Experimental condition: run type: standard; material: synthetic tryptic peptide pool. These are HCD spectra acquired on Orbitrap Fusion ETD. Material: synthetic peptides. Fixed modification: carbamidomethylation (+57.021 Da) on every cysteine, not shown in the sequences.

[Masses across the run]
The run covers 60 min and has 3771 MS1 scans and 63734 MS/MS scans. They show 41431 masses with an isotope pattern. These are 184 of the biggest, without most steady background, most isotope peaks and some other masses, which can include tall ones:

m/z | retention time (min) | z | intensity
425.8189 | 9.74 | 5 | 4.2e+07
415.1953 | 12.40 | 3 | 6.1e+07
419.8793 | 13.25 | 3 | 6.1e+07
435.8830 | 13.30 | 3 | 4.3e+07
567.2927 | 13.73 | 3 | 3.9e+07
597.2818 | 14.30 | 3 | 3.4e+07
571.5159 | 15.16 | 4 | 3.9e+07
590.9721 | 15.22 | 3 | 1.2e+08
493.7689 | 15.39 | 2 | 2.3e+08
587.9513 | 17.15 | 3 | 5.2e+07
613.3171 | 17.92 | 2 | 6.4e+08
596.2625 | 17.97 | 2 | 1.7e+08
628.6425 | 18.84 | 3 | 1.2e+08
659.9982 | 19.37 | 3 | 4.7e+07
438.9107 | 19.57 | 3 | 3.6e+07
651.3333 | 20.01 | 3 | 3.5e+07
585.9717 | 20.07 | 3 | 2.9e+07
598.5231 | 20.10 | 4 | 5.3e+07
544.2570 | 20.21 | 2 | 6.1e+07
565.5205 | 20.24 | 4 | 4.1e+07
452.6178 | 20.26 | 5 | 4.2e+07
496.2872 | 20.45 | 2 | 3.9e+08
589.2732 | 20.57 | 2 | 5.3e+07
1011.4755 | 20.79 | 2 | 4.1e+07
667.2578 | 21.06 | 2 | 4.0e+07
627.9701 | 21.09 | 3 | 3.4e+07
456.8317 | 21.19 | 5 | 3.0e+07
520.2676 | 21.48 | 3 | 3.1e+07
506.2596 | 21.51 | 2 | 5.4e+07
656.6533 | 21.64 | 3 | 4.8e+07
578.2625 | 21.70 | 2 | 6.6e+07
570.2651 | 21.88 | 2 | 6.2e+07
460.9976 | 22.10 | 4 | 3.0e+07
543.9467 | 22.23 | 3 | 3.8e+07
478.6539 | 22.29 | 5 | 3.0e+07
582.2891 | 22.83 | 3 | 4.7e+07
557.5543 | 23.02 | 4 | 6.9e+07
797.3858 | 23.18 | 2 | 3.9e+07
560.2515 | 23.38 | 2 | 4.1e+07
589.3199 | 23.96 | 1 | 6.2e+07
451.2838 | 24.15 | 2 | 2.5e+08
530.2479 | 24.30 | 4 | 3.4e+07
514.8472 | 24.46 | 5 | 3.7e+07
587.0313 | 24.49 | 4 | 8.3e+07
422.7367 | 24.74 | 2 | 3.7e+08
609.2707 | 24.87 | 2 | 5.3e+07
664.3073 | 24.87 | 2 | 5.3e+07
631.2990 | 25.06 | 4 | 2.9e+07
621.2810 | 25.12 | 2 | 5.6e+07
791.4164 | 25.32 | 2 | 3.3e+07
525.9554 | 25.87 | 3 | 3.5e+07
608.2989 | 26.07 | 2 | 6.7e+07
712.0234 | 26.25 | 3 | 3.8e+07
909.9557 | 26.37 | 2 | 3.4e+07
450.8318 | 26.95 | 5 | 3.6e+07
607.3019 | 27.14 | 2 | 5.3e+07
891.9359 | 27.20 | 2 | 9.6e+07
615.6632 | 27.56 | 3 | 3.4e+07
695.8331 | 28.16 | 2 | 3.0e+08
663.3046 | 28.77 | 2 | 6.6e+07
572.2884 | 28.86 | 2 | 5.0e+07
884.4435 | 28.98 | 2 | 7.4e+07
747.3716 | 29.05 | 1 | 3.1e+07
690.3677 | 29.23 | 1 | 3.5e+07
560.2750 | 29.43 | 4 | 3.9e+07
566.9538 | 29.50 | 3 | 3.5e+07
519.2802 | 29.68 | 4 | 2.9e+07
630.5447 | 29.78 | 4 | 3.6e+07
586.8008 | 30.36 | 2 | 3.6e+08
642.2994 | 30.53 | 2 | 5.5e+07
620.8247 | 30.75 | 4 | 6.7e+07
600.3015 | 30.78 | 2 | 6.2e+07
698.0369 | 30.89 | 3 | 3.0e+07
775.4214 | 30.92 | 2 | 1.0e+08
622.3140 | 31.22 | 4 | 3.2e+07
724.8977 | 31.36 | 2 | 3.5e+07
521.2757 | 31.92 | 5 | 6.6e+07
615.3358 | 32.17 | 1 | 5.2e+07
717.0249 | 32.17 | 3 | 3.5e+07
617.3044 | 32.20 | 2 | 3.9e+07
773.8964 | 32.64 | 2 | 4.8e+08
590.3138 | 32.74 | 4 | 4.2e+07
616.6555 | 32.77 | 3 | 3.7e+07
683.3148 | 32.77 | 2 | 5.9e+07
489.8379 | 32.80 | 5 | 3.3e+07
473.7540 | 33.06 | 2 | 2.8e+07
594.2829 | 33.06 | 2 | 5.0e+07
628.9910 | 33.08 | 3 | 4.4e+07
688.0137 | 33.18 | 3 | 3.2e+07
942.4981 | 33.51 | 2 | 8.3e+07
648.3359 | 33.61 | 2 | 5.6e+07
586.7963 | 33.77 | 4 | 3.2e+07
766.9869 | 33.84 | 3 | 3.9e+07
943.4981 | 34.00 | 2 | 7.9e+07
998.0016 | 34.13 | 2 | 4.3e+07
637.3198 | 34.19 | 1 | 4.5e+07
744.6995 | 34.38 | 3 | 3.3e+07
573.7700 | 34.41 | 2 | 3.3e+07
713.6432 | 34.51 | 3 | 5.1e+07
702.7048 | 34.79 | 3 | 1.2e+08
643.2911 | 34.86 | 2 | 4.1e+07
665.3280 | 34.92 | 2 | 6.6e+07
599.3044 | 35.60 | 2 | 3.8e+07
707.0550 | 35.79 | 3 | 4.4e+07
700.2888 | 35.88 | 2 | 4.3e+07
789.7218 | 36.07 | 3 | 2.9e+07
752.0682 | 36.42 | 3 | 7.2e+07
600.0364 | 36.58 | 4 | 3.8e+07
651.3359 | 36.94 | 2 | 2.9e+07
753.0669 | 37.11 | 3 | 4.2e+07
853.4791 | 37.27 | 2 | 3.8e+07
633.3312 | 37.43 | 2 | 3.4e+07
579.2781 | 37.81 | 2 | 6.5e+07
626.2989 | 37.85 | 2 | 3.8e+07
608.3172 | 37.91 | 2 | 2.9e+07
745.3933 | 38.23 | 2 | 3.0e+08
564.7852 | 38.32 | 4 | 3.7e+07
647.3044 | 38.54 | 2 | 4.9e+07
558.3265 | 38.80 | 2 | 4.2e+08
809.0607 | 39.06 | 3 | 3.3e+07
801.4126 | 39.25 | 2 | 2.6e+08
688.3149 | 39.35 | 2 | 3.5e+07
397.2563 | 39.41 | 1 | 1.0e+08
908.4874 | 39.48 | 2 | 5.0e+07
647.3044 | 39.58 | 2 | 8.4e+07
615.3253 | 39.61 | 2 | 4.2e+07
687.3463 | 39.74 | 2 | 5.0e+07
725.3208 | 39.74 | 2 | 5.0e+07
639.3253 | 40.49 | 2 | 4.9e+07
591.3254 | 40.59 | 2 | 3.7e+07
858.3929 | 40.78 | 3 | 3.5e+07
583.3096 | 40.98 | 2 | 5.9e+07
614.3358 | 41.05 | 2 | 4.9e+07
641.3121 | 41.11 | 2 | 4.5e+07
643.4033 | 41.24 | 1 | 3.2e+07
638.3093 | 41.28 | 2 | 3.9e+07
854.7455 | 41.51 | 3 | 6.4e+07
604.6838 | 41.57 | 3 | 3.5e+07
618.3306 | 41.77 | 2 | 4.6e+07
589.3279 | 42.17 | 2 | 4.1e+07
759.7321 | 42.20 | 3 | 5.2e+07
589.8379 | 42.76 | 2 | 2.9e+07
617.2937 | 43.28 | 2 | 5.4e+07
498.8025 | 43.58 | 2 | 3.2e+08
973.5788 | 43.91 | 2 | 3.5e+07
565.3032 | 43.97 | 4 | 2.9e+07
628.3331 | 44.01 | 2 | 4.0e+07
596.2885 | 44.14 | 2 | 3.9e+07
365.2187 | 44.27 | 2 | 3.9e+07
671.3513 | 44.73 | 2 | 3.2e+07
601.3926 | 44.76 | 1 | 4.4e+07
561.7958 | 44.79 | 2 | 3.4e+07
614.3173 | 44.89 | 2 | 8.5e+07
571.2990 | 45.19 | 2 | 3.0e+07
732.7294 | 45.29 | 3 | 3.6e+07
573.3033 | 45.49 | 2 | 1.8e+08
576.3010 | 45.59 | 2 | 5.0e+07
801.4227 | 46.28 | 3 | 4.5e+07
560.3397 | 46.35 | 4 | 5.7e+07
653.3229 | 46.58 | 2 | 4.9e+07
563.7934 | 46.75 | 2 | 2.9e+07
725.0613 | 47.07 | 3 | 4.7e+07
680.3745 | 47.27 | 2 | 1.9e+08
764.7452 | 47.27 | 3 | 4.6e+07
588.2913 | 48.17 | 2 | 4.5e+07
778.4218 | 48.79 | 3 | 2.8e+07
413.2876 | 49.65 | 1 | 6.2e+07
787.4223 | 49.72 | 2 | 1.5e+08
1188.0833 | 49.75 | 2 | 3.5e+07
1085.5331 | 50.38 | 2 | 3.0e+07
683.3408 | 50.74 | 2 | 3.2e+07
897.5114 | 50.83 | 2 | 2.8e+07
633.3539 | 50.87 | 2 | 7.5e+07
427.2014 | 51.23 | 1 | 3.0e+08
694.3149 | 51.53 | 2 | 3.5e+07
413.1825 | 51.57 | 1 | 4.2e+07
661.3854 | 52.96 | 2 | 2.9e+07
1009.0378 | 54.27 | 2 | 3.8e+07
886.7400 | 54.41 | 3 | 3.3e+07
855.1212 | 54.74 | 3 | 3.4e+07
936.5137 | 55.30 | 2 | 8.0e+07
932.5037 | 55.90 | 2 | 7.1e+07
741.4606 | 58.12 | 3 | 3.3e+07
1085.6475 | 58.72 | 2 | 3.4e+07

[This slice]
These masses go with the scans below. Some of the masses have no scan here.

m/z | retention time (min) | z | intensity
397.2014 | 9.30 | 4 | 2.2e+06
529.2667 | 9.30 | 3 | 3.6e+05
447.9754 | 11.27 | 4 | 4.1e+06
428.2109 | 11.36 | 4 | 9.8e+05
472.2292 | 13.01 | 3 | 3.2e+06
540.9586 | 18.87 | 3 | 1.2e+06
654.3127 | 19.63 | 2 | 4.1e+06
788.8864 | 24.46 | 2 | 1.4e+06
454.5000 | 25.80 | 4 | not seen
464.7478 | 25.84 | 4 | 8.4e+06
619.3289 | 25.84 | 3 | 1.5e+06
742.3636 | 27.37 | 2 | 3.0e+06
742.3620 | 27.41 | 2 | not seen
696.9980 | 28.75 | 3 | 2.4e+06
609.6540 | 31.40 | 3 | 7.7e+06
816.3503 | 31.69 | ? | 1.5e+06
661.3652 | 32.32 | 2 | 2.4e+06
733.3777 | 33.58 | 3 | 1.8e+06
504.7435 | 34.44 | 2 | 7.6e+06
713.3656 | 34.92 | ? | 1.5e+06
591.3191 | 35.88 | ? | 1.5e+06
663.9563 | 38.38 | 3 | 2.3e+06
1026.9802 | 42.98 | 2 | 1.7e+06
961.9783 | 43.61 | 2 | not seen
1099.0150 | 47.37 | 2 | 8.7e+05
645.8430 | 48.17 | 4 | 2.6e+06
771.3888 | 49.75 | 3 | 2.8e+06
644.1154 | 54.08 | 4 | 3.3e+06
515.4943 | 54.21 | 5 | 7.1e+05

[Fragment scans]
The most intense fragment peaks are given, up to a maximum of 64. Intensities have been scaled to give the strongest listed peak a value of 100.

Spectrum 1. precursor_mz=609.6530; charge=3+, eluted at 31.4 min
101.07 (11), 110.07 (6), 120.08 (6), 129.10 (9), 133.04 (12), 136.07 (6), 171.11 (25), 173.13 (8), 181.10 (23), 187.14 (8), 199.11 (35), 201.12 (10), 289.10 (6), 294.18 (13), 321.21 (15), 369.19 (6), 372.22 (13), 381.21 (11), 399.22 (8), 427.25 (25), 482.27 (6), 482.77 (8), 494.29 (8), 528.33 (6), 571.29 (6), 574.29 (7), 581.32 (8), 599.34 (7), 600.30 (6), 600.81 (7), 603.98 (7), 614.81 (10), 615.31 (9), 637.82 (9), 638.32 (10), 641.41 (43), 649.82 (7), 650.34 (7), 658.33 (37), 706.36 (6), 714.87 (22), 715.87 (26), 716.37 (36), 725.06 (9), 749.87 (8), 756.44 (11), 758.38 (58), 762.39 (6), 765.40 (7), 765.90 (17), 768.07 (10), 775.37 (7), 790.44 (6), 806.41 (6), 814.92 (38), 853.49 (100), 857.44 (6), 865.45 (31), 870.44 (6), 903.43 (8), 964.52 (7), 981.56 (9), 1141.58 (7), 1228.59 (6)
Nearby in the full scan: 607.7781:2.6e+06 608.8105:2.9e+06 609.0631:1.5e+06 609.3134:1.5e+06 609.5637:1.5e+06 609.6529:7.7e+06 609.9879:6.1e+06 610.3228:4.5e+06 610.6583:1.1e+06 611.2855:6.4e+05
Peaks accounted for: y4 (372.22), y5 (528.33), y6 (641.41), y6 2+ (321.21), y7 (756.44), y8 (853.49), y8 2+ (427.25), y10 (1141.58), y10 2+ (571.29), y11 2+ (614.81), y12 2+ (658.33), y13 2+ (714.87), y14 2+ (758.38), y15 2+ (814.92), y16 2+ (865.45), b2 (199.11), b4 (399.22), b6 (599.34), y1-H2O (129.10), y9-NH3 (964.52), y9-H2O 2+ (482.27), y9-NH3 2+ (482.77), y12-NH3 2+ (649.82), y13-NH3 2+ (706.36), y14-NH3 2+ (749.87), y15-NH3 2+ (806.41), b2-H2O (181.10), b3-H2O (294.18), b4-H2O (381.21), b5-H2O (494.29), a2 (171.11), parent-NH3 3+ (603.98), internal IS-CO (173.13), internal IS (201.12), internal CQ (289.10), imm(Q) (101.07), imm(C(cam)) (133.04), y11 2+ isotope (615.31)
Putative IDs:
1. PTISLSSCQPDLRPAGK (0.99)

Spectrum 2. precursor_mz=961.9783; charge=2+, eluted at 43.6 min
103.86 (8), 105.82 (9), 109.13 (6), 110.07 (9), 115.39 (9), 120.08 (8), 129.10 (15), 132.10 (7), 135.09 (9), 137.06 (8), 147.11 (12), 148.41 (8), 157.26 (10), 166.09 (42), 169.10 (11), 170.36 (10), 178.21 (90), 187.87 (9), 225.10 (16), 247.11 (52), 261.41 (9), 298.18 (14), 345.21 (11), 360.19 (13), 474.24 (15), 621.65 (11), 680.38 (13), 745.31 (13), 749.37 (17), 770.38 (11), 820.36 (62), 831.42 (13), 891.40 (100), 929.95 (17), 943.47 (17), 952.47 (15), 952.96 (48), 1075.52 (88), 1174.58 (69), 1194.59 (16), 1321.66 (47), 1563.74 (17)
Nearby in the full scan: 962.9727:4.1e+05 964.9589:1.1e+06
Peaks accounted for: y1 (147.11), y8 (820.36), y9 (891.40), y11 (1075.52), y12 (1174.58), y13 (1321.66), y15 (1563.74), b2 (247.11), b3 (360.19), b4 (474.24), b6 (749.37), y1-H2O (129.10), b7-NH3 (831.42), parent-H2O 2+ (952.96), imm(F) (120.08)
Putative IDs:
1. VM[Oxidation]INQFVLAAGCAADQAK (0.99)

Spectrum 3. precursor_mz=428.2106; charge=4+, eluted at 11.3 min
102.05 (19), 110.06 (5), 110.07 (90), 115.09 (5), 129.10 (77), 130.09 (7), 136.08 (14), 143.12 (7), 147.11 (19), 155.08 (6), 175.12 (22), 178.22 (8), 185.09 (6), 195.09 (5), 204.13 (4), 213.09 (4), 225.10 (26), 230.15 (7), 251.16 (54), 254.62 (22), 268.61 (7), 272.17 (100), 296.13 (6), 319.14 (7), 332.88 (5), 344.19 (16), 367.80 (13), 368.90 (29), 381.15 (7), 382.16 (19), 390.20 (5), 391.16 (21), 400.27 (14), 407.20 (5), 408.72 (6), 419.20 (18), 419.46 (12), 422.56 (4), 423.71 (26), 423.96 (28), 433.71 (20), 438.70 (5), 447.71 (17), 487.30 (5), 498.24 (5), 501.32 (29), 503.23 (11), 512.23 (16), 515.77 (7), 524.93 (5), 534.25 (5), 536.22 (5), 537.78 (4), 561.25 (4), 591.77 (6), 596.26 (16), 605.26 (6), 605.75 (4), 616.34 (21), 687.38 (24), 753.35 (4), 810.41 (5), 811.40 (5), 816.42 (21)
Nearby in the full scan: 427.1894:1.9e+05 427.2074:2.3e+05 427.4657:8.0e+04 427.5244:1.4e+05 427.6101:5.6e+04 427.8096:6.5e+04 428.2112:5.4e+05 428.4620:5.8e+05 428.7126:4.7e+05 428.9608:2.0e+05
Peaks accounted for: y1 (175.12), y2 (272.17), y3 (400.27), y4 (501.32), y4 2+ (251.16), y5 (616.34), y6 (687.38), y6 2+ (344.19), y7 (816.42), y7 2+ (408.72), y15 3+ (524.93), b2 (225.10), b5 (536.22), b5 2+ (268.61), b6 2+ (319.14), b8 2+ (391.16), b9 2+ (447.71), b10 2+ (512.23), b12 2+ (605.26), b4-H2O (381.15), b8-H2O 2+ (382.16), b9-H2O 2+ (438.70), b10-H2O 2+ (503.23), b12-H2O 2+ (596.26), parent-H2O 4+ (423.71), parent-NH3 4+ (423.96), internal TK (230.15), imm(E) (102.05), imm(H) (110.07), b12 2+ isotope (605.75)
Putative IDs:
1. HSSSHTSGIEADTKPR (0.99)

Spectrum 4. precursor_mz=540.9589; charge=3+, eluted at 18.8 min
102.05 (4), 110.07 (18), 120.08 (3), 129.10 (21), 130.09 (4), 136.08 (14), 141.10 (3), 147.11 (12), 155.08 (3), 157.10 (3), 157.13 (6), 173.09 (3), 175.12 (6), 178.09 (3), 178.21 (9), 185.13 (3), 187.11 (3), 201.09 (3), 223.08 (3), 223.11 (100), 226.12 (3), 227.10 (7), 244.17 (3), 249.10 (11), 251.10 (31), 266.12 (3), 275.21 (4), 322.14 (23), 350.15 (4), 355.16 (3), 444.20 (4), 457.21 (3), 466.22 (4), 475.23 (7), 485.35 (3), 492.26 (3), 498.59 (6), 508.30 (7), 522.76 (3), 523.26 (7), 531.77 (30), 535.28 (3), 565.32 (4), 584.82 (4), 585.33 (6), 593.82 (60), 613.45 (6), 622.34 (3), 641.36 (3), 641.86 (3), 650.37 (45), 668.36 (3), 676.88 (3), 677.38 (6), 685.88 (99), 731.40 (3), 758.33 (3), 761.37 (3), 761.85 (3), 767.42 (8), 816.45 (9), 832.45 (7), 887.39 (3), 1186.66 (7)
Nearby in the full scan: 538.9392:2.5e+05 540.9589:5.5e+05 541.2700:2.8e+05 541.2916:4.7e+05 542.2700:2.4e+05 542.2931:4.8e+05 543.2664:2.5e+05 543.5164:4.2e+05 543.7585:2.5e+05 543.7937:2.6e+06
Peaks accounted for: y1 (147.11), y2 (275.21), y4 (485.35), y5 (613.45), y10 2+ (565.32), y11 (1186.66), y11 2+ (593.82), y12 2+ (650.37), y13 2+ (685.88), y14 2+ (767.42), b2 (251.10), b3 (322.14), y1-H2O (129.10), y1-NH3 (130.09), y11-H2O 2+ (584.82), y12-H2O 2+ (641.36), y12-NH3 2+ (641.86), y13-H2O 2+ (676.88), y13-NH3 2+ (677.38), a2 (223.11), parent-NH3 3+ (535.28), internal AL-CO (157.13), internal AE-CO (173.09), internal AL (185.13), internal AE (201.09), imm(E) (102.05), imm(Y) (136.08)
Putative IDs:
1. SYALGSNAEDKPIKK (0.99)

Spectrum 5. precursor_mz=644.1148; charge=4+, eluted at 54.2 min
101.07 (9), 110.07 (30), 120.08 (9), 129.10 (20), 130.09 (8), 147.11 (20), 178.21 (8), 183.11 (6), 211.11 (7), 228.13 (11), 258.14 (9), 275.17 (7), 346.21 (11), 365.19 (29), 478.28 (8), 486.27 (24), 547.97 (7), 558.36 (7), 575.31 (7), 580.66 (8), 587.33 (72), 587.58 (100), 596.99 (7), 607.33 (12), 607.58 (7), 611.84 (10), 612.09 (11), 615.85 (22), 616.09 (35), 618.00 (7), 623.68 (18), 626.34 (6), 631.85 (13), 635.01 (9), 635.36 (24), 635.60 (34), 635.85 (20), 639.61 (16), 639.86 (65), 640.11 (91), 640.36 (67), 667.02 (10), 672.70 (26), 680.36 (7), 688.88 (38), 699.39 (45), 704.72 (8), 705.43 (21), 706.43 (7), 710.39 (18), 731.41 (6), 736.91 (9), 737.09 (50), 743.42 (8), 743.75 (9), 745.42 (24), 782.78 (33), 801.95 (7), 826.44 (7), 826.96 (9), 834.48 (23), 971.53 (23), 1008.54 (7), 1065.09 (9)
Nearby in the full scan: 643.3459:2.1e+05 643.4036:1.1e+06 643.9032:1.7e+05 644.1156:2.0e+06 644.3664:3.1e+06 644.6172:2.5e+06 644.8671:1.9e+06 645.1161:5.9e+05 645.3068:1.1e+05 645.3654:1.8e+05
Peaks accounted for: y1 (147.11), y2 (275.17), y3 (346.21), y5 (558.36), y6 (705.43), y7 (834.48), y8 (971.53), y8 2+ (486.27), y17 3+ (699.39), y18 3+ (737.09), y19 3+ (782.78), y19 4+ (587.33), b2 (228.13), b3 (365.19), b4 (478.28), b11 2+ (688.88), b12 2+ (745.42), b13 2+ (801.95), b14 3+ (580.66), b15 3+ (623.68), b16 2+ (1008.54), b16 3+ (672.70), b17 2+ (1065.09), b17 3+ (710.39), b18 3+ (743.42), y1-H2O (129.10), y1-NH3 (130.09), y2-NH3 (258.14), b2-NH3 (211.11), b5-H2O (607.33), b10-H2O 2+ (615.85), b11-NH3 2+ (680.36), b12-NH3 2+ (736.91), parent-H2O 4+ (639.61), parent-NH3 4+ (639.86), imm(Q) (101.07), imm(H) (110.07), imm(F) (120.08), y19 4+ isotope (587.58), parent-NH3 4+ isotope (640.11), parent-NH3 4+ 2nd isotope (640.36), y6 isotope (706.43), b18 3+ isotope (743.75)
Putative IDs:
1. LNHIFRPQIEQIIHEFLVAQK (0.99)

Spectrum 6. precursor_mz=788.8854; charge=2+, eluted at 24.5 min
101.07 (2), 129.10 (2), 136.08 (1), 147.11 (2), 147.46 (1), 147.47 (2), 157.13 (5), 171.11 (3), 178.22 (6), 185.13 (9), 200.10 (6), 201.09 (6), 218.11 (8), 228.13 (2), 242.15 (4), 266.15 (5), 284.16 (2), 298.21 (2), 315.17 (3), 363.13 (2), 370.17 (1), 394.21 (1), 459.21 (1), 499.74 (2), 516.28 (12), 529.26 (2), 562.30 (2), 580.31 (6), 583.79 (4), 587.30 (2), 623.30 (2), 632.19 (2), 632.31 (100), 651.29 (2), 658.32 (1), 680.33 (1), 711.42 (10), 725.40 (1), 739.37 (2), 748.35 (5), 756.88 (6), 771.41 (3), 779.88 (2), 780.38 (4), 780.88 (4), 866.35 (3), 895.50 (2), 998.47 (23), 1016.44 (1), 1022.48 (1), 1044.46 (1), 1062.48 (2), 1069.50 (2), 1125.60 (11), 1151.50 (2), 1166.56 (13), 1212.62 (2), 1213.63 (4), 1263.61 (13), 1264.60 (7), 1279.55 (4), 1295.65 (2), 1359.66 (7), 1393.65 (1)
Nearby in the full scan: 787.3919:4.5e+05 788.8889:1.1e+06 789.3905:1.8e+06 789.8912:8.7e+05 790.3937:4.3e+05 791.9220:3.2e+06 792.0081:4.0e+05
Peaks accounted for: y2 (218.11), y8 (866.35), y10 (1151.50), y11 (1279.55), b2 (185.13), b3 (298.21), b6 (711.42), b8 (895.50), b10 (1125.60), b11 (1212.62), b12 (1359.66), b12 2+ (680.33), y2-H2O (200.10), y2-NH3 (201.09), b12-CH4SO (1295.65), a2 (157.13), parent-CH4SO 2+ (756.88), parent-H2O 2+ (779.88), parent-NH3 2+ (780.38), internal SM[Oxidation]Q (363.13), imm(Q) (101.07), parent-NH3 2+ isotope (780.88)
Putative IDs:
1. ALLQERPSTESM[Oxidation]QA (0.99)

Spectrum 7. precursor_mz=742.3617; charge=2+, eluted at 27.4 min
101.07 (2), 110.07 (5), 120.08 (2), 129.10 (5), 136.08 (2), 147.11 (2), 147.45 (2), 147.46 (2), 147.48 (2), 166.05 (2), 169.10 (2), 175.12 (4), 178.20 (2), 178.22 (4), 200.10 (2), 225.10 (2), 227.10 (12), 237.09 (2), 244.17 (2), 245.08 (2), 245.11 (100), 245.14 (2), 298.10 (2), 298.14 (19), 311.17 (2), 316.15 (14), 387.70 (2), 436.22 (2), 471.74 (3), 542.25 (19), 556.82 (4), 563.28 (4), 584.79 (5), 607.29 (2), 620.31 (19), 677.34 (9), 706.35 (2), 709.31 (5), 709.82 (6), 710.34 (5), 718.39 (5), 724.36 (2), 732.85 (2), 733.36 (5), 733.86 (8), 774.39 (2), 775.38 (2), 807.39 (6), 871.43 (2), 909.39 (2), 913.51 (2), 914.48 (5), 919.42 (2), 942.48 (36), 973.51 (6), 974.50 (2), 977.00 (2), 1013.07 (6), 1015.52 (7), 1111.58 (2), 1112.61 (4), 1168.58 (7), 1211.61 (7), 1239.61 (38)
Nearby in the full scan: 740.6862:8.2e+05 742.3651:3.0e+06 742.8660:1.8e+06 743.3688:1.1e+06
Peaks accounted for: y2 (245.11), y3 (316.15), y5 (542.25), y7 (710.34), y8 (807.39), b2 (225.10), b6 (620.31), b7 (677.34), b8 (774.39), b8 2+ (387.70), b9 2+ (436.22), b10 (942.48), b10 2+ (471.74), b12 (1168.58), b12 2+ (584.79), b13 (1239.61), y2-H2O (227.10), y3-H2O (298.14), a10 (914.48), a13 (1211.61), parent-H2O 2+ (733.36), internal PA (169.10), internal PPAPEA (563.28), imm(Q) (101.07), imm(H) (110.07), parent-H2O 2+ isotope (733.86)
Putative IDs:
1. SHPQGLGPPAPEAPE (0.99)

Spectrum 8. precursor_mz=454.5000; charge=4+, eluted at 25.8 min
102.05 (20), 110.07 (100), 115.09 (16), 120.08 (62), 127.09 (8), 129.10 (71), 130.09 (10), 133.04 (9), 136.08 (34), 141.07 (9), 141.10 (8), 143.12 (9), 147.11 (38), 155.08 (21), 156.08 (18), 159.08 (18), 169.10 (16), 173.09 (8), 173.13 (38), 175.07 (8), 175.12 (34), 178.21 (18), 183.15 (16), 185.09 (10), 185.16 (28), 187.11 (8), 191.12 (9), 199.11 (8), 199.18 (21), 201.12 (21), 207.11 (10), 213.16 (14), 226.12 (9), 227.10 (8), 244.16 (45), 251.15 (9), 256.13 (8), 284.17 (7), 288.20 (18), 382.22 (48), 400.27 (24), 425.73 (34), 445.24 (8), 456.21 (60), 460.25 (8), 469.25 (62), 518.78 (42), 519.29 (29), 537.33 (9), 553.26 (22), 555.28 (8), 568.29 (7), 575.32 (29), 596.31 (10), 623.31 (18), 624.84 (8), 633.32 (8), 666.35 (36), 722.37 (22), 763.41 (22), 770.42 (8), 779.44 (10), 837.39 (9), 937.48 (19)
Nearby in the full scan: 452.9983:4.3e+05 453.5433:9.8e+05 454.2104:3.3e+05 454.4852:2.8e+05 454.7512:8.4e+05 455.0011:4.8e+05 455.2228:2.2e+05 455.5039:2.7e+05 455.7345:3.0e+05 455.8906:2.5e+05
Peaks accounted for: y1 (175.12), y3 (400.27), y4 (537.33), y6 (763.41), y6 2+ (382.22), y7 2+ (425.73), y8 (937.48), y8 2+ (469.25), y9 2+ (518.78), y10 2+ (575.32), b2 (155.08), b3 (256.13), b5 (456.21), b6 (553.26), b7 (666.35), b8 (779.44), y8-H2O 2+ (460.25), a2 (127.09), internal GT-H2O (141.07), internal GT (159.08), internal VS-H2O (169.10), internal TA (173.09), internal SS (175.07), internal SP (185.09), internal LV-CO (185.16), internal VS (187.11), internal EP-CO (199.11), internal LV (213.16), internal EP (227.10), imm(E) (102.05), imm(H) (110.07)
Putative IDs:
1. PGTAEPLLVSSPEHPKR (0.99)

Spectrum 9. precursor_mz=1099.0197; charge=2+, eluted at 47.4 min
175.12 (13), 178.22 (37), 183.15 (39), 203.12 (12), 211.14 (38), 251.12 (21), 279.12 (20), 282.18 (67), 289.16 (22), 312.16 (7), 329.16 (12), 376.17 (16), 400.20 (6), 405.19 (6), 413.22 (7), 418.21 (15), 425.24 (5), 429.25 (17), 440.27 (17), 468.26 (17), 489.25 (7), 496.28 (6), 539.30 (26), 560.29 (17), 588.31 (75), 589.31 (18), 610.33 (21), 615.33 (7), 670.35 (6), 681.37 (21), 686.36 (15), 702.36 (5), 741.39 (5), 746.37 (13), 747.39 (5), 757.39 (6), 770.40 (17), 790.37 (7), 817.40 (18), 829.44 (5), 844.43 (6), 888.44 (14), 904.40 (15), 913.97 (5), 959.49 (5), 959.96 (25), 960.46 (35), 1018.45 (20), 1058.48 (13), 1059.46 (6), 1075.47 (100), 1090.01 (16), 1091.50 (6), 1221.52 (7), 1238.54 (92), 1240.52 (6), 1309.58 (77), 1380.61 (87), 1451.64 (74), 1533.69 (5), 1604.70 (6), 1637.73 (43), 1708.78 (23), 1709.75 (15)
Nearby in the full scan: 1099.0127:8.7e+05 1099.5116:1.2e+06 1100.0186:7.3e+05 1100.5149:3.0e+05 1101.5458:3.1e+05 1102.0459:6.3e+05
Peaks accounted for: y1 (175.12), y2 (289.16), y3 (418.21), y5 (588.31), y7 (790.37), y8 (904.40), y9 (1018.45), y10 (1075.47), y11 (1238.54), y12 (1309.58), y13 (1380.61), y14 (1451.64), y15 (1637.73), y16 (1708.78), y18 2+ (959.96), b2 (279.12), b3 (376.17), b4 (489.25), b5 (560.29), b6 (746.37), b7 (817.40), b8 (888.44), b9 (959.49), y3-H2O (400.20), y11-NH3 (1221.52), a2 (251.12), parent-H2O 2+ (1090.01), internal PI-CO (183.15), internal PI (211.14), internal PIA (282.18), internal AWA (329.16), internal MPIA (413.22), internal PIAW (468.26), internal PIAWA (539.30), internal PIAWAA (610.33), y5 isotope (589.31), b6 isotope (747.39), y18 2+ isotope (960.46)
Putative IDs:
1. FMPIAWAAAYGNNSDGIENR (0.90)

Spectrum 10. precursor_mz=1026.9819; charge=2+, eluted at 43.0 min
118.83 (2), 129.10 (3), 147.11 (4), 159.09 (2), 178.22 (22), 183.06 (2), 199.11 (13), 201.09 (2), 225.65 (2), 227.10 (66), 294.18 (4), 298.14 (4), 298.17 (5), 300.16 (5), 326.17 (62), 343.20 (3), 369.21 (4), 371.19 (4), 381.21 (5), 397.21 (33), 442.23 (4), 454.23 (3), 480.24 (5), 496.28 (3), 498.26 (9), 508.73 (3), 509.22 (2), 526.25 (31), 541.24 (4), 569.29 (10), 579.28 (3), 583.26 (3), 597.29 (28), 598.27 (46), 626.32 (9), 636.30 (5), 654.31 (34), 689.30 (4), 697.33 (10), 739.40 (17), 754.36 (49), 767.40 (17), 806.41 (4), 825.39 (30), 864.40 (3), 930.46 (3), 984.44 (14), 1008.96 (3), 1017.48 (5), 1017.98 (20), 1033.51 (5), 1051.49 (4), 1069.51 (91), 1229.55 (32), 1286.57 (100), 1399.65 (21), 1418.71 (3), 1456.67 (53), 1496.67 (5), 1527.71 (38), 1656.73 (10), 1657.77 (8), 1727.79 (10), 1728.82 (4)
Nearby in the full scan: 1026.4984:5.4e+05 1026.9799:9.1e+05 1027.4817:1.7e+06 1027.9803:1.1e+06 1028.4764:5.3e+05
Peaks accounted for: y1 (147.11), y2 (294.18), y3 (381.21), y4 (541.24), y5 (598.27), y6 (697.33), y7 (754.36), y8 (825.39), y10 (1069.51), y11 (1229.55), y12 (1286.57), y13 (1399.65), y14 (1456.67), y15 (1527.71), y17 (1727.79), y17 2+ (864.40), b2 (227.10), b3 (326.17), b4 (397.21), b5 (526.25), b6 (597.29), b7 (654.31), b8 (767.40), b10 (984.44), y1-H2O (129.10), b6-H2O (579.28), b7-H2O (636.30), b9-H2O (806.41), a2 (199.11), a3 (298.17), a4 (369.21), a5 (498.26), a6 (569.29), a7 (626.32), a8 (739.40), parent-H2O 2+ (1017.98), internal AE (201.09), internal EVA (300.16), internal VAEA (371.19), y17 isotope (1728.82)
Putative IDs:
1. PEVAEAGIGCPFAGVGCSFK (0.99)

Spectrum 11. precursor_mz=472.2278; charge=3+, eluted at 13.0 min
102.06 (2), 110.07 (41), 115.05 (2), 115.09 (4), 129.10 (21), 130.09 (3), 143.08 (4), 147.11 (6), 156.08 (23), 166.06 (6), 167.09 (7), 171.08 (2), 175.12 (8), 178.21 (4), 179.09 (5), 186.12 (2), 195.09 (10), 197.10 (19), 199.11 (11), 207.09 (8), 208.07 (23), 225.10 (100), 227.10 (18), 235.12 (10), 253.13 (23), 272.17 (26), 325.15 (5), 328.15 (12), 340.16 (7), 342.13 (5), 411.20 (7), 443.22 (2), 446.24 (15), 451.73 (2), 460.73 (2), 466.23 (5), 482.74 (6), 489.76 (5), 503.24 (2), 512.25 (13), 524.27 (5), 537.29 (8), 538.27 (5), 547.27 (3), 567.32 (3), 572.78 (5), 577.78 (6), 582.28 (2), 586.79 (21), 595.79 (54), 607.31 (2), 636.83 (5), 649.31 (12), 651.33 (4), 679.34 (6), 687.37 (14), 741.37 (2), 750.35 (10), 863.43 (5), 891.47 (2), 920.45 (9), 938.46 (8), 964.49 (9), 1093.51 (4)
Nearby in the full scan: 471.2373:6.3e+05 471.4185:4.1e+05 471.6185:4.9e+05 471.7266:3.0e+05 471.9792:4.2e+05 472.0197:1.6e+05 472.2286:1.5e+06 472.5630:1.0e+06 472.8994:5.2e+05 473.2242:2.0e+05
Peaks accounted for: y1 (156.08), y2 (253.13), y3 (340.16), y4 (411.20), y5 (512.25), y6 (649.31), y6 2+ (325.15), y7 (750.35), y8 (863.43), y9 (964.49), y9 2+ (482.74), y10 (1093.51), y10 2+ (547.27), y11 2+ (595.79), b2 (225.10), y2-H2O (235.12), y11-H2O 2+ (586.79), b2-H2O (207.09), b8-H2O 2+ (443.22), b11-H2O 2+ (572.78), a2 (197.10), parent-H2O 3+ (466.23), internal PE-CO (199.11), internal PE (227.10), internal PET (328.15), internal PETLTH (679.34), imm(E) (102.06), imm(H) (110.07)
Putative IDs:
1. SHPETLTHTASPH (0.99)

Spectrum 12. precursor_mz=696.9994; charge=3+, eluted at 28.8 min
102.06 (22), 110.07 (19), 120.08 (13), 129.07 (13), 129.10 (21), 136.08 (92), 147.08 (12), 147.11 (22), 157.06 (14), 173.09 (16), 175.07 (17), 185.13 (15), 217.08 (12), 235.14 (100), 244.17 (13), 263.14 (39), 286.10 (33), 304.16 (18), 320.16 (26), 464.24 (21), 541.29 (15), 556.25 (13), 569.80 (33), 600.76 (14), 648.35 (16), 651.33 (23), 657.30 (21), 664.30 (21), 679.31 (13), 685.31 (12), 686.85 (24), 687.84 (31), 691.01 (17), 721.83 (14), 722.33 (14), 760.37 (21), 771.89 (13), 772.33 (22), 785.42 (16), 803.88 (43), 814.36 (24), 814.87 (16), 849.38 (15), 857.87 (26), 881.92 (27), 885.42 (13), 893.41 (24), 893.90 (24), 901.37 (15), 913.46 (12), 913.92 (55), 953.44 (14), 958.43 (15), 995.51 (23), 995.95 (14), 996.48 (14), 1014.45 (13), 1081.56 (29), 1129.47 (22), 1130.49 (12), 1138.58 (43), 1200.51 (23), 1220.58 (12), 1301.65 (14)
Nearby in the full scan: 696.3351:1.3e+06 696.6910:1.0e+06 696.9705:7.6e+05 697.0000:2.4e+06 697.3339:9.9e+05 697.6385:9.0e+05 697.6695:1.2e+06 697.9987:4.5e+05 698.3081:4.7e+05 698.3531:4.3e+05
Peaks accounted for: y1 (147.11), y4 (464.24), y7 (785.42), y10 (1081.56), y10 2+ (541.29), y11 (1138.58), y11 2+ (569.80), y12 (1301.65), y12 2+ (651.33), y13 2+ (686.85), y14 2+ (760.37), y15 2+ (803.88), y16 2+ (885.42), y17 2+ (913.92), b2 (263.14), b3 (320.16), y1-H2O (129.10), y15-CH4SO 2+ (771.89), y17-CH4SO 2+ (881.92), a2 (235.14), internal AI (185.13), imm(E) (102.06), imm(H) (110.07), imm(Y) (136.08)
Putative IDs:
1. VYGYSM[Oxidation]AYGPAQHAISTEK (0.90)

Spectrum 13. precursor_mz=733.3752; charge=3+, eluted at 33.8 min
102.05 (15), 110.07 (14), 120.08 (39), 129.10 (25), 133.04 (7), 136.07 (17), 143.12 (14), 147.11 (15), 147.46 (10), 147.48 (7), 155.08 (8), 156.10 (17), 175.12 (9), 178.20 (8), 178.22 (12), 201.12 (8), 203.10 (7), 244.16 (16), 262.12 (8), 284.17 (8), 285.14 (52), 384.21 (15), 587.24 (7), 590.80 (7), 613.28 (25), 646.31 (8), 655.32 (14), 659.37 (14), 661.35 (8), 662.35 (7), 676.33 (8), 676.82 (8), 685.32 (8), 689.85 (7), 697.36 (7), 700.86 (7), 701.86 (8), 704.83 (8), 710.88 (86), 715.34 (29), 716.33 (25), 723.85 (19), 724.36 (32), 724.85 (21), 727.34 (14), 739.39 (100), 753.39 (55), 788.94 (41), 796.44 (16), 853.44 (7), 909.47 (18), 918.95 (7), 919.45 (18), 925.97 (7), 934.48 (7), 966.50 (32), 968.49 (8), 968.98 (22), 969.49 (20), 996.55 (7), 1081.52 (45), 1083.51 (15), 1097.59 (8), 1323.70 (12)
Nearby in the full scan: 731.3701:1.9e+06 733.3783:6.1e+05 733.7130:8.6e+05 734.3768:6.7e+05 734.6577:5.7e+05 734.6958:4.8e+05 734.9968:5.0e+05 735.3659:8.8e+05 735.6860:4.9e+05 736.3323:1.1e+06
Peaks accounted for: y1 (175.12), y6 (659.37), y7 (796.44), y9 (996.55), y10 (1097.59), y12 (1323.70), y12 2+ (662.35), y13 2+ (710.88), y14 2+ (739.39), y15 2+ (788.94), y19 2+ (968.98), b2 (262.12), y13-H2O 2+ (701.86), b11-H2O (1083.51), imm(E) (102.05), imm(H) (110.07), imm(F) (120.08), y19 2+ isotope (969.49)
Putative IDs:
1. FNSSSVVGPPETSLHTVVQGR (0.90)

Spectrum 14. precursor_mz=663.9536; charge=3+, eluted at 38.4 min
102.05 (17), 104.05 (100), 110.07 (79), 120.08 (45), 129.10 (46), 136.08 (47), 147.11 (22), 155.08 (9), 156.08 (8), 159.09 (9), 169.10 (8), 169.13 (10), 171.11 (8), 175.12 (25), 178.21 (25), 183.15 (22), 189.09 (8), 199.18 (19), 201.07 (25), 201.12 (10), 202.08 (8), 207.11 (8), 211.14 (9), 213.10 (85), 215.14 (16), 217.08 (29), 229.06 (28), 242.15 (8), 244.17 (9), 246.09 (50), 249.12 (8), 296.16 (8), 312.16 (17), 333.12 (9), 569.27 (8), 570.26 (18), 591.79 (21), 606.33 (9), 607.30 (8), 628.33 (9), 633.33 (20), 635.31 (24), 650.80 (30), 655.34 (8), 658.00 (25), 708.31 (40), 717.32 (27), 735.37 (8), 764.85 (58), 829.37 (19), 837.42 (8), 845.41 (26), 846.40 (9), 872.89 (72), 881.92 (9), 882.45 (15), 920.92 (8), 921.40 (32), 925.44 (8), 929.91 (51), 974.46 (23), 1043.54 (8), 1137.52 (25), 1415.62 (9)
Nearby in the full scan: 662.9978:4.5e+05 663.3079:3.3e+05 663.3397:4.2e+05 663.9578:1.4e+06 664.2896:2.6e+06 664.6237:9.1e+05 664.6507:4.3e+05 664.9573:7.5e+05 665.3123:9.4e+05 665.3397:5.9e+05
Peaks accounted for: y2 (213.10), y3 (312.16), y5 (570.26), y6 (717.32), y7 (845.41), y8 (974.46), y9 (1137.52), y9 2+ (569.27), y10 2+ (650.80), y11 (1415.62), y11 2+ (708.31), y12 2+ (764.85), y13 2+ (829.37), y14 2+ (872.89), y15 2+ (929.91), b2 (246.09), b3 (333.12), y15-NH3 2+ (921.40), b2-NH3 (229.06), internal SE-CO (189.09), internal NS (202.08), internal SE (217.08), imm(E) (102.05), imm(M) (104.05), imm(H) (110.07), imm(F) (120.08), imm(Y) (136.08), y7 isotope (846.40)
Putative IDs:
1. MNSELDYYEKFEEVHG (0.90)

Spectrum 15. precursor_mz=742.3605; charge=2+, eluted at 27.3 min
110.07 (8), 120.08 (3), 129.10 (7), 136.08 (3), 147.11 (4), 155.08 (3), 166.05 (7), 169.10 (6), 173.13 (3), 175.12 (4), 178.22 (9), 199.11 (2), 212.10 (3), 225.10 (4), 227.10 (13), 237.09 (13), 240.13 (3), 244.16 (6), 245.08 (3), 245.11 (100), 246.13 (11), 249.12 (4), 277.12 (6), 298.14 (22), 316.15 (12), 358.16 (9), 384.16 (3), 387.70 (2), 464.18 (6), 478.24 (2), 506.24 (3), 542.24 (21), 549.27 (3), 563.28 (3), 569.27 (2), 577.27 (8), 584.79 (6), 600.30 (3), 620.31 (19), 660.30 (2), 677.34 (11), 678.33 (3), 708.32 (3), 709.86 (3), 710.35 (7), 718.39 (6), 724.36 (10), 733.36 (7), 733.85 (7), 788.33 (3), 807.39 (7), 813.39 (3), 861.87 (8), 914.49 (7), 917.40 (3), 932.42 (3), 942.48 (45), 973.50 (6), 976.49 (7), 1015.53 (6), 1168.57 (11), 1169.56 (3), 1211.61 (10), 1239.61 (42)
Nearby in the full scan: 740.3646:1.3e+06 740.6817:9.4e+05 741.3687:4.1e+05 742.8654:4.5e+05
The same precursor as scan 7 and at about the same time. Recurring here: that scan's b10, b12, b12 2+, b13, y2, y3, y5 and y8.
Peaks accounted for: y2 (245.11), y3 (316.15), y5 (542.24), y8 (807.39), b2 (225.10), b6 (620.31), b7 (677.34), b8 2+ (387.70), b10 (942.48), b12 (1168.57), b12 2+ (584.79), b13 (1239.61), y2-H2O (227.10), y3-H2O (298.14), b7-NH3 (660.30), a10 (914.49), a13 (1211.61), parent-H2O 2+ (733.36), parent-NH3 2+ (733.85), internal GP (155.08), internal PA (169.10), internal PPAPEA (563.28), imm(H) (110.07), b12 isotope (1169.56)
Putative IDs:
1. SHPQGLGPPAPEAPE (0.99)

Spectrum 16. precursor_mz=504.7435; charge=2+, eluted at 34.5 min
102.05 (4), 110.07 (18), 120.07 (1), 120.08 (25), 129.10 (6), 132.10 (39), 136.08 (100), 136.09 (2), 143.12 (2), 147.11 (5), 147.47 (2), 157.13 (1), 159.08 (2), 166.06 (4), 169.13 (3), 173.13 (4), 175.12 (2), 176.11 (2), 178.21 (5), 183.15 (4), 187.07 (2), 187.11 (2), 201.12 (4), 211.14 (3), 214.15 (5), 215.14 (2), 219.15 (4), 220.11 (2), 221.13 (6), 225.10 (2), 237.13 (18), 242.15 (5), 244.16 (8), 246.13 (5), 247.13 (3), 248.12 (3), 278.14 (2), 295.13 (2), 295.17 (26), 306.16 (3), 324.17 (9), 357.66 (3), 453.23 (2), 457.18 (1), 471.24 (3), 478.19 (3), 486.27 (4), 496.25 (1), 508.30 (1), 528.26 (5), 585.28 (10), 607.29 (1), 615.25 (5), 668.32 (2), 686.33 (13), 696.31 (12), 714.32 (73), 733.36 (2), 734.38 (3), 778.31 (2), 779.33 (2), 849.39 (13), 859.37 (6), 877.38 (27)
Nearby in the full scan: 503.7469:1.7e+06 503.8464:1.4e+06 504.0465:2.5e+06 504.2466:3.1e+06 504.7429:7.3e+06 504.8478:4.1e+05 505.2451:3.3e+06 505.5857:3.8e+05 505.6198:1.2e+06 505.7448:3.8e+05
Peaks accounted for: y1 (132.10), y2 (295.17), b2 (237.13), b3 (324.17), b4 (471.24), b5 (528.26), b6 (585.28), b7 (714.32), b7 2+ (357.66), b8 (877.38), b3-H2O (306.16), b4-H2O (453.23), b7-H2O (696.31), b8-H2O (859.37), a7 (686.33), a8 (849.39), internal GE-CO (159.08), internal GE (187.07), internal HS (225.10), imm(E) (102.05), imm(H) (110.07), imm(F) (120.08), imm(Y) (136.08)
Putative IDs:
1. VHSFGGEYL (0.99)

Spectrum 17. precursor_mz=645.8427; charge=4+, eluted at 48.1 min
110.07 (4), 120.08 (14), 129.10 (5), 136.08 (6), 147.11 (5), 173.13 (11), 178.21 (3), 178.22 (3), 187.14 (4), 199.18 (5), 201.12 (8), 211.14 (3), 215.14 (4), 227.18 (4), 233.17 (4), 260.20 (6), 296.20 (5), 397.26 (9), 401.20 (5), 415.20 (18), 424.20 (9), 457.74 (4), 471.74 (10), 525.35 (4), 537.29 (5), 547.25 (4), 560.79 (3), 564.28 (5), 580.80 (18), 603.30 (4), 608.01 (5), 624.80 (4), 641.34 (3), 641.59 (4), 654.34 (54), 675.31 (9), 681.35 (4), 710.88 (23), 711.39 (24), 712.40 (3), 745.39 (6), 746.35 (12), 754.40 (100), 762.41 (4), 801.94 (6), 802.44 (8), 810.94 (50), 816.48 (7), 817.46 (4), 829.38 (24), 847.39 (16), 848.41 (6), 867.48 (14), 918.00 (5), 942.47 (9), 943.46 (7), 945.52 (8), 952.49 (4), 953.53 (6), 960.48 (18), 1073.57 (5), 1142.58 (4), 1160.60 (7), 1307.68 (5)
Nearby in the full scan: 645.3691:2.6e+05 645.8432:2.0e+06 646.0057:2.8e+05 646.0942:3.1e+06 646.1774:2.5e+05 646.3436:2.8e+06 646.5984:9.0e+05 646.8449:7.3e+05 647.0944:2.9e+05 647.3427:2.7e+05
Peaks accounted for: y1 (147.11), y2 (260.20), y3 (397.26), y4 (525.35), y6 (816.48), y7 (945.52), y8 2+ (537.29), y9 2+ (580.80), y10 (1307.68), y10 2+ (654.34), y11 2+ (710.88), y12 2+ (754.40), y13 2+ (810.94), y14 2+ (867.48), y15 2+ (918.00), y16 2+ (953.53), b5 (547.25), b6 (675.31), b7 (746.35), b8 (847.39), b9 (960.48), b10 (1073.57), b11 (1160.60), y1-H2O (129.10), y12-H2O 2+ (745.39), y13-H2O 2+ (801.94), y13-NH3 2+ (802.44), b8-H2O (829.38), b9-H2O (942.47), b9-NH3 (943.46), b11-H2O (1142.58), parent-H2O 4+ (641.34), parent-NH3 4+ (641.59), internal LS-CO (173.13), internal TL-CO (187.14), internal LL-CO (199.18), internal LS (201.12), internal TL (215.14), internal LL (227.18), internal QSQA (415.20), imm(H) (110.07), imm(F) (120.08), imm(Y) (136.08), y11 2+ isotope (711.39), b8 isotope (848.41)
Putative IDs:
1. FPSQSQATLLSIFSQEYQKHIK (0.98)

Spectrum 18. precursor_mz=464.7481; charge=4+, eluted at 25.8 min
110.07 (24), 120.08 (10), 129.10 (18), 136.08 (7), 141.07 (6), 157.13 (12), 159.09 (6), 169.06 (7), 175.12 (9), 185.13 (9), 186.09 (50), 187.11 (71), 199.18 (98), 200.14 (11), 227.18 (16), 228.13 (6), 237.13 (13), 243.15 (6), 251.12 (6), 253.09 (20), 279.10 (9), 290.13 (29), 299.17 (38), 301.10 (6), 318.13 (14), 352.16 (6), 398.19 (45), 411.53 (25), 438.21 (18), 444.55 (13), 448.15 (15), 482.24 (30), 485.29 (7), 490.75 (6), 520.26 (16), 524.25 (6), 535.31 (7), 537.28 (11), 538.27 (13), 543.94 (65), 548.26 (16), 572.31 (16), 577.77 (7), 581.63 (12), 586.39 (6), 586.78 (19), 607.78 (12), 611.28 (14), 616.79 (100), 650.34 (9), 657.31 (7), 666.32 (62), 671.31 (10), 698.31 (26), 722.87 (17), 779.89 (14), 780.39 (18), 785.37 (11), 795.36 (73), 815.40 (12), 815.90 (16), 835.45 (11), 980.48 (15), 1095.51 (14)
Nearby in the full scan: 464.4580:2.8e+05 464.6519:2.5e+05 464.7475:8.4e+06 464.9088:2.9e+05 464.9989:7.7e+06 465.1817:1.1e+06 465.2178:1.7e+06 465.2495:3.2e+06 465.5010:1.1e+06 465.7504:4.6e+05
Peaks accounted for: y1 (175.12), y4 (482.24), y5 (611.28), y6 (698.31), y7 (795.36), y7 2+ (398.19), y9 (980.48), y9 2+ (490.75), y10 (1095.51), y10 2+ (548.26), y11 2+ (616.79), y11 3+ (411.53), y12 2+ (666.32), y12 3+ (444.55), y13 2+ (722.87), y14 2+ (779.89), y14 3+ (520.26), y15 2+ (815.40), y15 3+ (543.94), y16 3+ (581.63), b2 (227.18), y11-H2O 2+ (607.78), y12-H2O 2+ (657.31), a2 (199.18), internal IA-CO (157.13), internal IA (185.13), internal AN (186.09), internal NI-CO (200.14), internal NI (228.13), internal VH (237.13), internal HD (253.09), internal IAN (299.17), internal VHD (352.16), internal HDGK (438.21), imm(H) (110.07), imm(Y) (136.08), y14 2+ isotope (780.39), y15 2+ isotope (815.90)
Putative IDs:
1. LIANIVHDGKPSEGSYR (0.99)

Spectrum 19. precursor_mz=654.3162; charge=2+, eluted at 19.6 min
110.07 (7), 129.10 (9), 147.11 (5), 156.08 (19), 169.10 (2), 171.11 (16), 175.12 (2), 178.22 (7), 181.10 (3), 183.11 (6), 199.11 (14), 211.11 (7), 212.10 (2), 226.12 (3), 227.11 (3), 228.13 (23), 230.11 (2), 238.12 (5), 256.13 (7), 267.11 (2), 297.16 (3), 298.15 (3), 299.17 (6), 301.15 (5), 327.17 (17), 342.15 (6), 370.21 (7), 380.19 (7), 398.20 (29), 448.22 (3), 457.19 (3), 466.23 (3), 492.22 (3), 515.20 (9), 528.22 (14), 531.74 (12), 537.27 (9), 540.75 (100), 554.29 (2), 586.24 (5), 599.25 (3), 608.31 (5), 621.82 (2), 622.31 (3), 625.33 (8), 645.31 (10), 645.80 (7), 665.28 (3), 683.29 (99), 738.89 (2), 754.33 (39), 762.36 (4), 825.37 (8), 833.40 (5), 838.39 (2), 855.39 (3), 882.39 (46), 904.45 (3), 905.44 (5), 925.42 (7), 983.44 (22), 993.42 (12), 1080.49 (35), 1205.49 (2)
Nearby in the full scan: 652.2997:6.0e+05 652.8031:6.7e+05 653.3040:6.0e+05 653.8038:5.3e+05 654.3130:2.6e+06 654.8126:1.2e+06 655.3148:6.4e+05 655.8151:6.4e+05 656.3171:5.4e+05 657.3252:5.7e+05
Peaks accounted for: y1 (156.08), y2 (227.11), y3 (298.15), y5 (515.20), y6 (586.24), y7 (683.29), y7 2+ (342.15), y8 (754.33), y9 (825.37), y10 (882.39), y11 (983.44), y11 2+ (492.22), y12 (1080.49), y12 2+ (540.75), b2 (228.13), b6 (554.29), b7 (625.33), y12-H2O 2+ (531.74), b2-NH3 (211.11), b5-NH3 (466.23), b6-NH3 (537.27), b7-NH3 (608.31), parent-H2O 2+ (645.31), parent-NH3 2+ (645.80), internal AP (169.10), internal PT-CO (171.11), internal PT-H2O (181.10), internal PT (199.11), internal NP (212.10), internal PAG (226.12), internal TGA (230.11), internal PTG-H2O (238.12), internal PTG (256.13), internal GAAP (297.16), internal TGAA (301.15), internal PTGA (327.17), internal PTGAA (398.20), internal PAGCA (457.19), internal PAGCAA (528.22), imm(H) (110.07)
Putative IDs:
1. LNPTGAAPAGCAAH (0.90)

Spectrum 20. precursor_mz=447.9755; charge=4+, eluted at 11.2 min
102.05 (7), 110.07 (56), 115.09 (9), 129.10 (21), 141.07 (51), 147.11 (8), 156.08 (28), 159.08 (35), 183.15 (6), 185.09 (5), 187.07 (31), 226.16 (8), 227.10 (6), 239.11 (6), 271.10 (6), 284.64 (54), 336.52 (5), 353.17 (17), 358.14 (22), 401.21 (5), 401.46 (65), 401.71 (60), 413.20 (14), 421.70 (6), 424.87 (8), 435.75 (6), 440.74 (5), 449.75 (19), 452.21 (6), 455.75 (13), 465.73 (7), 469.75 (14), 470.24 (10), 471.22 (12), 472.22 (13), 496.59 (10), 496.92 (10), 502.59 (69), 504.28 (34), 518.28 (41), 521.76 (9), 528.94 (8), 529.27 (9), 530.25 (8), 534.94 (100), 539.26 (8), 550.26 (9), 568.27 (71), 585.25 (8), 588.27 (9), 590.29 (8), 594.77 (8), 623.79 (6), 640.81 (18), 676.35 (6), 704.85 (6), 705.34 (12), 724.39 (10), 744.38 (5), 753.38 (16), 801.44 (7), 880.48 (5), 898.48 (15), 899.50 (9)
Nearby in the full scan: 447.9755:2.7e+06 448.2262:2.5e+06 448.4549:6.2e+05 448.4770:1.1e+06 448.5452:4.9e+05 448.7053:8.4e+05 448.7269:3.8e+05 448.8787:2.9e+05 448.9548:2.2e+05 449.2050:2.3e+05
Peaks accounted for: y1 (156.08), y2 (271.10), y3 (358.14), y4 (471.22), y5 (568.27), y5 2+ (284.64), y6 2+ (353.17), y7 2+ (421.70), y8 2+ (472.22), y9 2+ (521.76), y10 2+ (590.29), y11 2+ (640.81), y12 2+ (704.85), y12 3+ (470.24), y13 2+ (753.38), y13 3+ (502.59), y14 3+ (534.94), y14 4+ (401.46), b2 (187.07), y5-H2O (550.26), y13-H2O 2+ (744.38), a2 (159.08), internal PK (226.16), internal TH (239.11), internal PISD (413.20), imm(H) (110.07), y14 4+ isotope (401.71)
Putative IDs:
1. ADPPKTHVTHHPISDH (0.99)

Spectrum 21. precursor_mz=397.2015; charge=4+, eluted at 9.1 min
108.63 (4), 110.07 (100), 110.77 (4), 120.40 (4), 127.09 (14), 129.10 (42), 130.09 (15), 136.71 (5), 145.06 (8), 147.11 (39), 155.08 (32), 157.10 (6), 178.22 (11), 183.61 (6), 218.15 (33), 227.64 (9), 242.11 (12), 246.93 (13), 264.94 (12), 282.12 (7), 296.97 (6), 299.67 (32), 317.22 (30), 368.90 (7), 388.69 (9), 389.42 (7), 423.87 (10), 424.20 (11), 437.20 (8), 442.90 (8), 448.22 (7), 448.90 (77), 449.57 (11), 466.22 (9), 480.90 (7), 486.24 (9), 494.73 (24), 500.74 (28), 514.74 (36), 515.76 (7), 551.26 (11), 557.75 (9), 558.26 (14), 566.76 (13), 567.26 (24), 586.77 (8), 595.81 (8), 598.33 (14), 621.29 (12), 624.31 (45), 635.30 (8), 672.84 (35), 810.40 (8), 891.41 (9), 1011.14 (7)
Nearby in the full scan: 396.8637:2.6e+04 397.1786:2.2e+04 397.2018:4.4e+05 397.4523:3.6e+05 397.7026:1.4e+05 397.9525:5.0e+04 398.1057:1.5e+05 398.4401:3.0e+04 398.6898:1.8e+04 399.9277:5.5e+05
Peaks accounted for: y1 (147.11), y2 (218.15), y3 (317.22), y4 2+ (227.64), y6 (598.33), y6 2+ (299.67), y8 (810.40), y11 2+ (595.81), y12 2+ (624.31), y13 2+ (672.84), y13 3+ (448.90), b3 (242.11), b8 2+ (388.69), b10 2+ (494.73), b12 2+ (566.76), b13 2+ (635.30), b13 3+ (423.87), y1-H2O (129.10), y1-NH3 (130.09), b12-H2O 2+ (557.75), b12-NH3 2+ (558.26), a2 (157.10), internal PG-CO (127.09), internal SG (145.06), internal PG (155.08), internal SGH (282.12), imm(H) (110.07), b13 3+ isotope (424.20)
Putative IDs:
1. SPGPGHRSPDSGHVAK (0.99)

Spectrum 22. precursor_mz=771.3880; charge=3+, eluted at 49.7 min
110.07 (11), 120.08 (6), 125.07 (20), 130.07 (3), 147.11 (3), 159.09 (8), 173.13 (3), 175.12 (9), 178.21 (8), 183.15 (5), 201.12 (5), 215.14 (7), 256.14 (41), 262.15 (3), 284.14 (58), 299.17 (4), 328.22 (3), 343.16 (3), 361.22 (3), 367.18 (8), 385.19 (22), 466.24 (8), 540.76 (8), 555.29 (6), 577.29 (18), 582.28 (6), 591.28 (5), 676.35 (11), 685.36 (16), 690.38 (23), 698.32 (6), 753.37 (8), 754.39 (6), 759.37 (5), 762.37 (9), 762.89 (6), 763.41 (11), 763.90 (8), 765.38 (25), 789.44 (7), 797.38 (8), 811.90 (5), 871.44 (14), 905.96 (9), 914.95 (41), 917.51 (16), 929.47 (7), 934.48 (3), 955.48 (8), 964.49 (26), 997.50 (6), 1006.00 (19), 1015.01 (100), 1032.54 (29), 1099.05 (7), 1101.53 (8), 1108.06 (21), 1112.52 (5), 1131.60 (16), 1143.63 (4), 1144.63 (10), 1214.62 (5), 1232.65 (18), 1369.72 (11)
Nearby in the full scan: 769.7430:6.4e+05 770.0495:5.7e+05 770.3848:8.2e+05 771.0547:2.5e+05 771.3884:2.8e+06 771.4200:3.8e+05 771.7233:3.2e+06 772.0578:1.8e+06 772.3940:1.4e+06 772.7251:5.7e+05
Peaks accounted for: y1 (175.12), y2 (262.15), y3 (361.22), y5 (577.29), y6 (690.38), y7 (789.44), y8 (917.51), y9 (1032.54), y10 (1131.60), y11 (1232.65), y12 (1369.72), y12 2+ (685.36), y14 2+ (763.41), y16 2+ (871.44), y17 2+ (914.95), y18 2+ (964.49), y19 2+ (1015.01), y20 2+ (1108.06), b2 (284.14), b3 (385.19), b10 2+ (540.76), b11 2+ (591.28), b13 2+ (698.32), b14 2+ (762.37), b15 2+ (811.90), y12-H2O 2+ (676.35), y14-H2O 2+ (754.39), y17-H2O 2+ (905.96), y18-H2O 2+ (955.48), y19-H2O 2+ (1006.00), y20-H2O 2+ (1099.05), b3-H2O (367.18), b4-H2O (466.24), b11-H2O 2+ (582.28), a2 (256.14), parent-H2O 3+ (765.38), internal TV-CO (173.13), internal TV (201.12), internal VDQ (343.16), imm(H) (110.07), imm(W) (159.09), y14 2+ isotope (763.90)
Putative IDs:
1. PWTVSSEGVHTVDQVLSEVSR (0.99)

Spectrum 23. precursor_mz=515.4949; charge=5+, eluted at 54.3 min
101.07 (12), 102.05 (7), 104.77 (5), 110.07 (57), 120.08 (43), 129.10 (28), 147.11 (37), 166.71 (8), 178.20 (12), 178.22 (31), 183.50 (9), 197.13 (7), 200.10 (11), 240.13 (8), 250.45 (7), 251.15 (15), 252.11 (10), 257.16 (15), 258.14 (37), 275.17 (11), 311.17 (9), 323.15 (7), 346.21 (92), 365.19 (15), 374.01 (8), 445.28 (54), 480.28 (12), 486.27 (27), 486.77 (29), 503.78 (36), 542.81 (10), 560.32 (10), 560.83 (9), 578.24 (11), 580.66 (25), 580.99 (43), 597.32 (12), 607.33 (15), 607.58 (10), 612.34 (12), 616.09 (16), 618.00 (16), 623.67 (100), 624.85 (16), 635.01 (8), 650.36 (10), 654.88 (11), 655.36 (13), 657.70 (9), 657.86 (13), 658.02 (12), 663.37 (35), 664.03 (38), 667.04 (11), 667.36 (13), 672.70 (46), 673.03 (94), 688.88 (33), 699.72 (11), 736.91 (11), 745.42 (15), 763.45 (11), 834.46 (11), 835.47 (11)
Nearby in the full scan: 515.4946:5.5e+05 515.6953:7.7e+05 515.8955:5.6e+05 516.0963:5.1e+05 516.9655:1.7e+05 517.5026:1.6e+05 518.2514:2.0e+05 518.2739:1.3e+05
Same neutral mass as scan 5, in a different charge state and at about the same time. The peaks in common include that scan's b14 3+, b15 3+, b16 3+, y1, y2, y3, y7 and y8 2+.
Peaks accounted for: y1 (147.11), y2 (275.17), y3 (346.21), y4 (445.28), y7 (834.46), y8 2+ (486.27), y9 2+ (542.81), y11 2+ (663.37), y16 3+ (650.36), b3 (365.19), b8 2+ (503.78), b9 2+ (560.32), b10 2+ (624.85), b11 2+ (688.88), b12 2+ (745.42), b14 3+ (580.66), b15 3+ (623.67), b16 3+ (672.70), y1-H2O (129.10), y2-H2O (257.16), y2-NH3 (258.14), y11-NH3 2+ (654.88), b5-H2O (607.33), b6-H2O (763.45), b12-NH3 2+ (736.91), internal AQ (200.10), internal HI (251.15), internal NH (252.11), imm(Q) (101.07), imm(E) (102.05), imm(H) (110.07), imm(F) (120.08), y8 2+ isotope (486.77), b14 3+ isotope (580.99), b16 3+ isotope (673.03), y7 isotope (835.47)
Putative IDs:
1. LNHIFRPQIEQIIHEFLVAQK (0.99)

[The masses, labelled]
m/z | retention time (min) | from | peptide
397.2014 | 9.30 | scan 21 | SPGPGHRSPDSGHVAK
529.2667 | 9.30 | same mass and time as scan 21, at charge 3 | SPGPGHRSPDSGHVAK
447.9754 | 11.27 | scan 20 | ADPPKTHVTHHPISDH
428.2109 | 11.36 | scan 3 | HSSSHTSGIEADTKPR
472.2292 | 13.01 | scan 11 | SHPETLTHTASPH
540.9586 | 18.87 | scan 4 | SYALGSNAEDKPIKK
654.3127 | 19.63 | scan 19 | LNPTGAAPAGCAAH
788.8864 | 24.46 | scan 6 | ALLQERPSTESM[Oxidation]QA
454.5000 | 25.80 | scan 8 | PGTAEPLLVSSPEHPKR
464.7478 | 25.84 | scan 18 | LIANIVHDGKPSEGSYR
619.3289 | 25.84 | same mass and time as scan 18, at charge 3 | LIANIVHDGKPSEGSYR
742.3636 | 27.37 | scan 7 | SHPQGLGPPAPEAPE
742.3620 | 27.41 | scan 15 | SHPQGLGPPAPEAPE
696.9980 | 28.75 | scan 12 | VYGYSM[Oxidation]AYGPAQHAISTEK
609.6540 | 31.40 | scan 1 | PTISLSSCQPDLRPAGK
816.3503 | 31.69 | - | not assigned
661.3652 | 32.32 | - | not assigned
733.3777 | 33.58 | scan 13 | FNSSSVVGPPETSLHTVVQGR
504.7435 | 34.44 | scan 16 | VHSFGGEYL
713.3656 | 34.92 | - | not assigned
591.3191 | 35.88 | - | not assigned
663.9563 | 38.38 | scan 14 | MNSELDYYEKFEEVHG
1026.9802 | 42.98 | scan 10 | PEVAEAGIGCPFAGVGCSFK
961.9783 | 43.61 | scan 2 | VM[Oxidation]INQFVLAAGCAADQAK
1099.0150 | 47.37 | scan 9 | FMPIAWAAAYGNNSDGIENR
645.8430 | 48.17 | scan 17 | FPSQSQATLLSIFSQEYQKHIK
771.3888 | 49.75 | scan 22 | PWTVSSEGVHTVDQVLSEVSR
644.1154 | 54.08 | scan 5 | LNHIFRPQIEQIIHEFLVAQK
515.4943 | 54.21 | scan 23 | LNHIFRPQIEQIIHEFLVAQK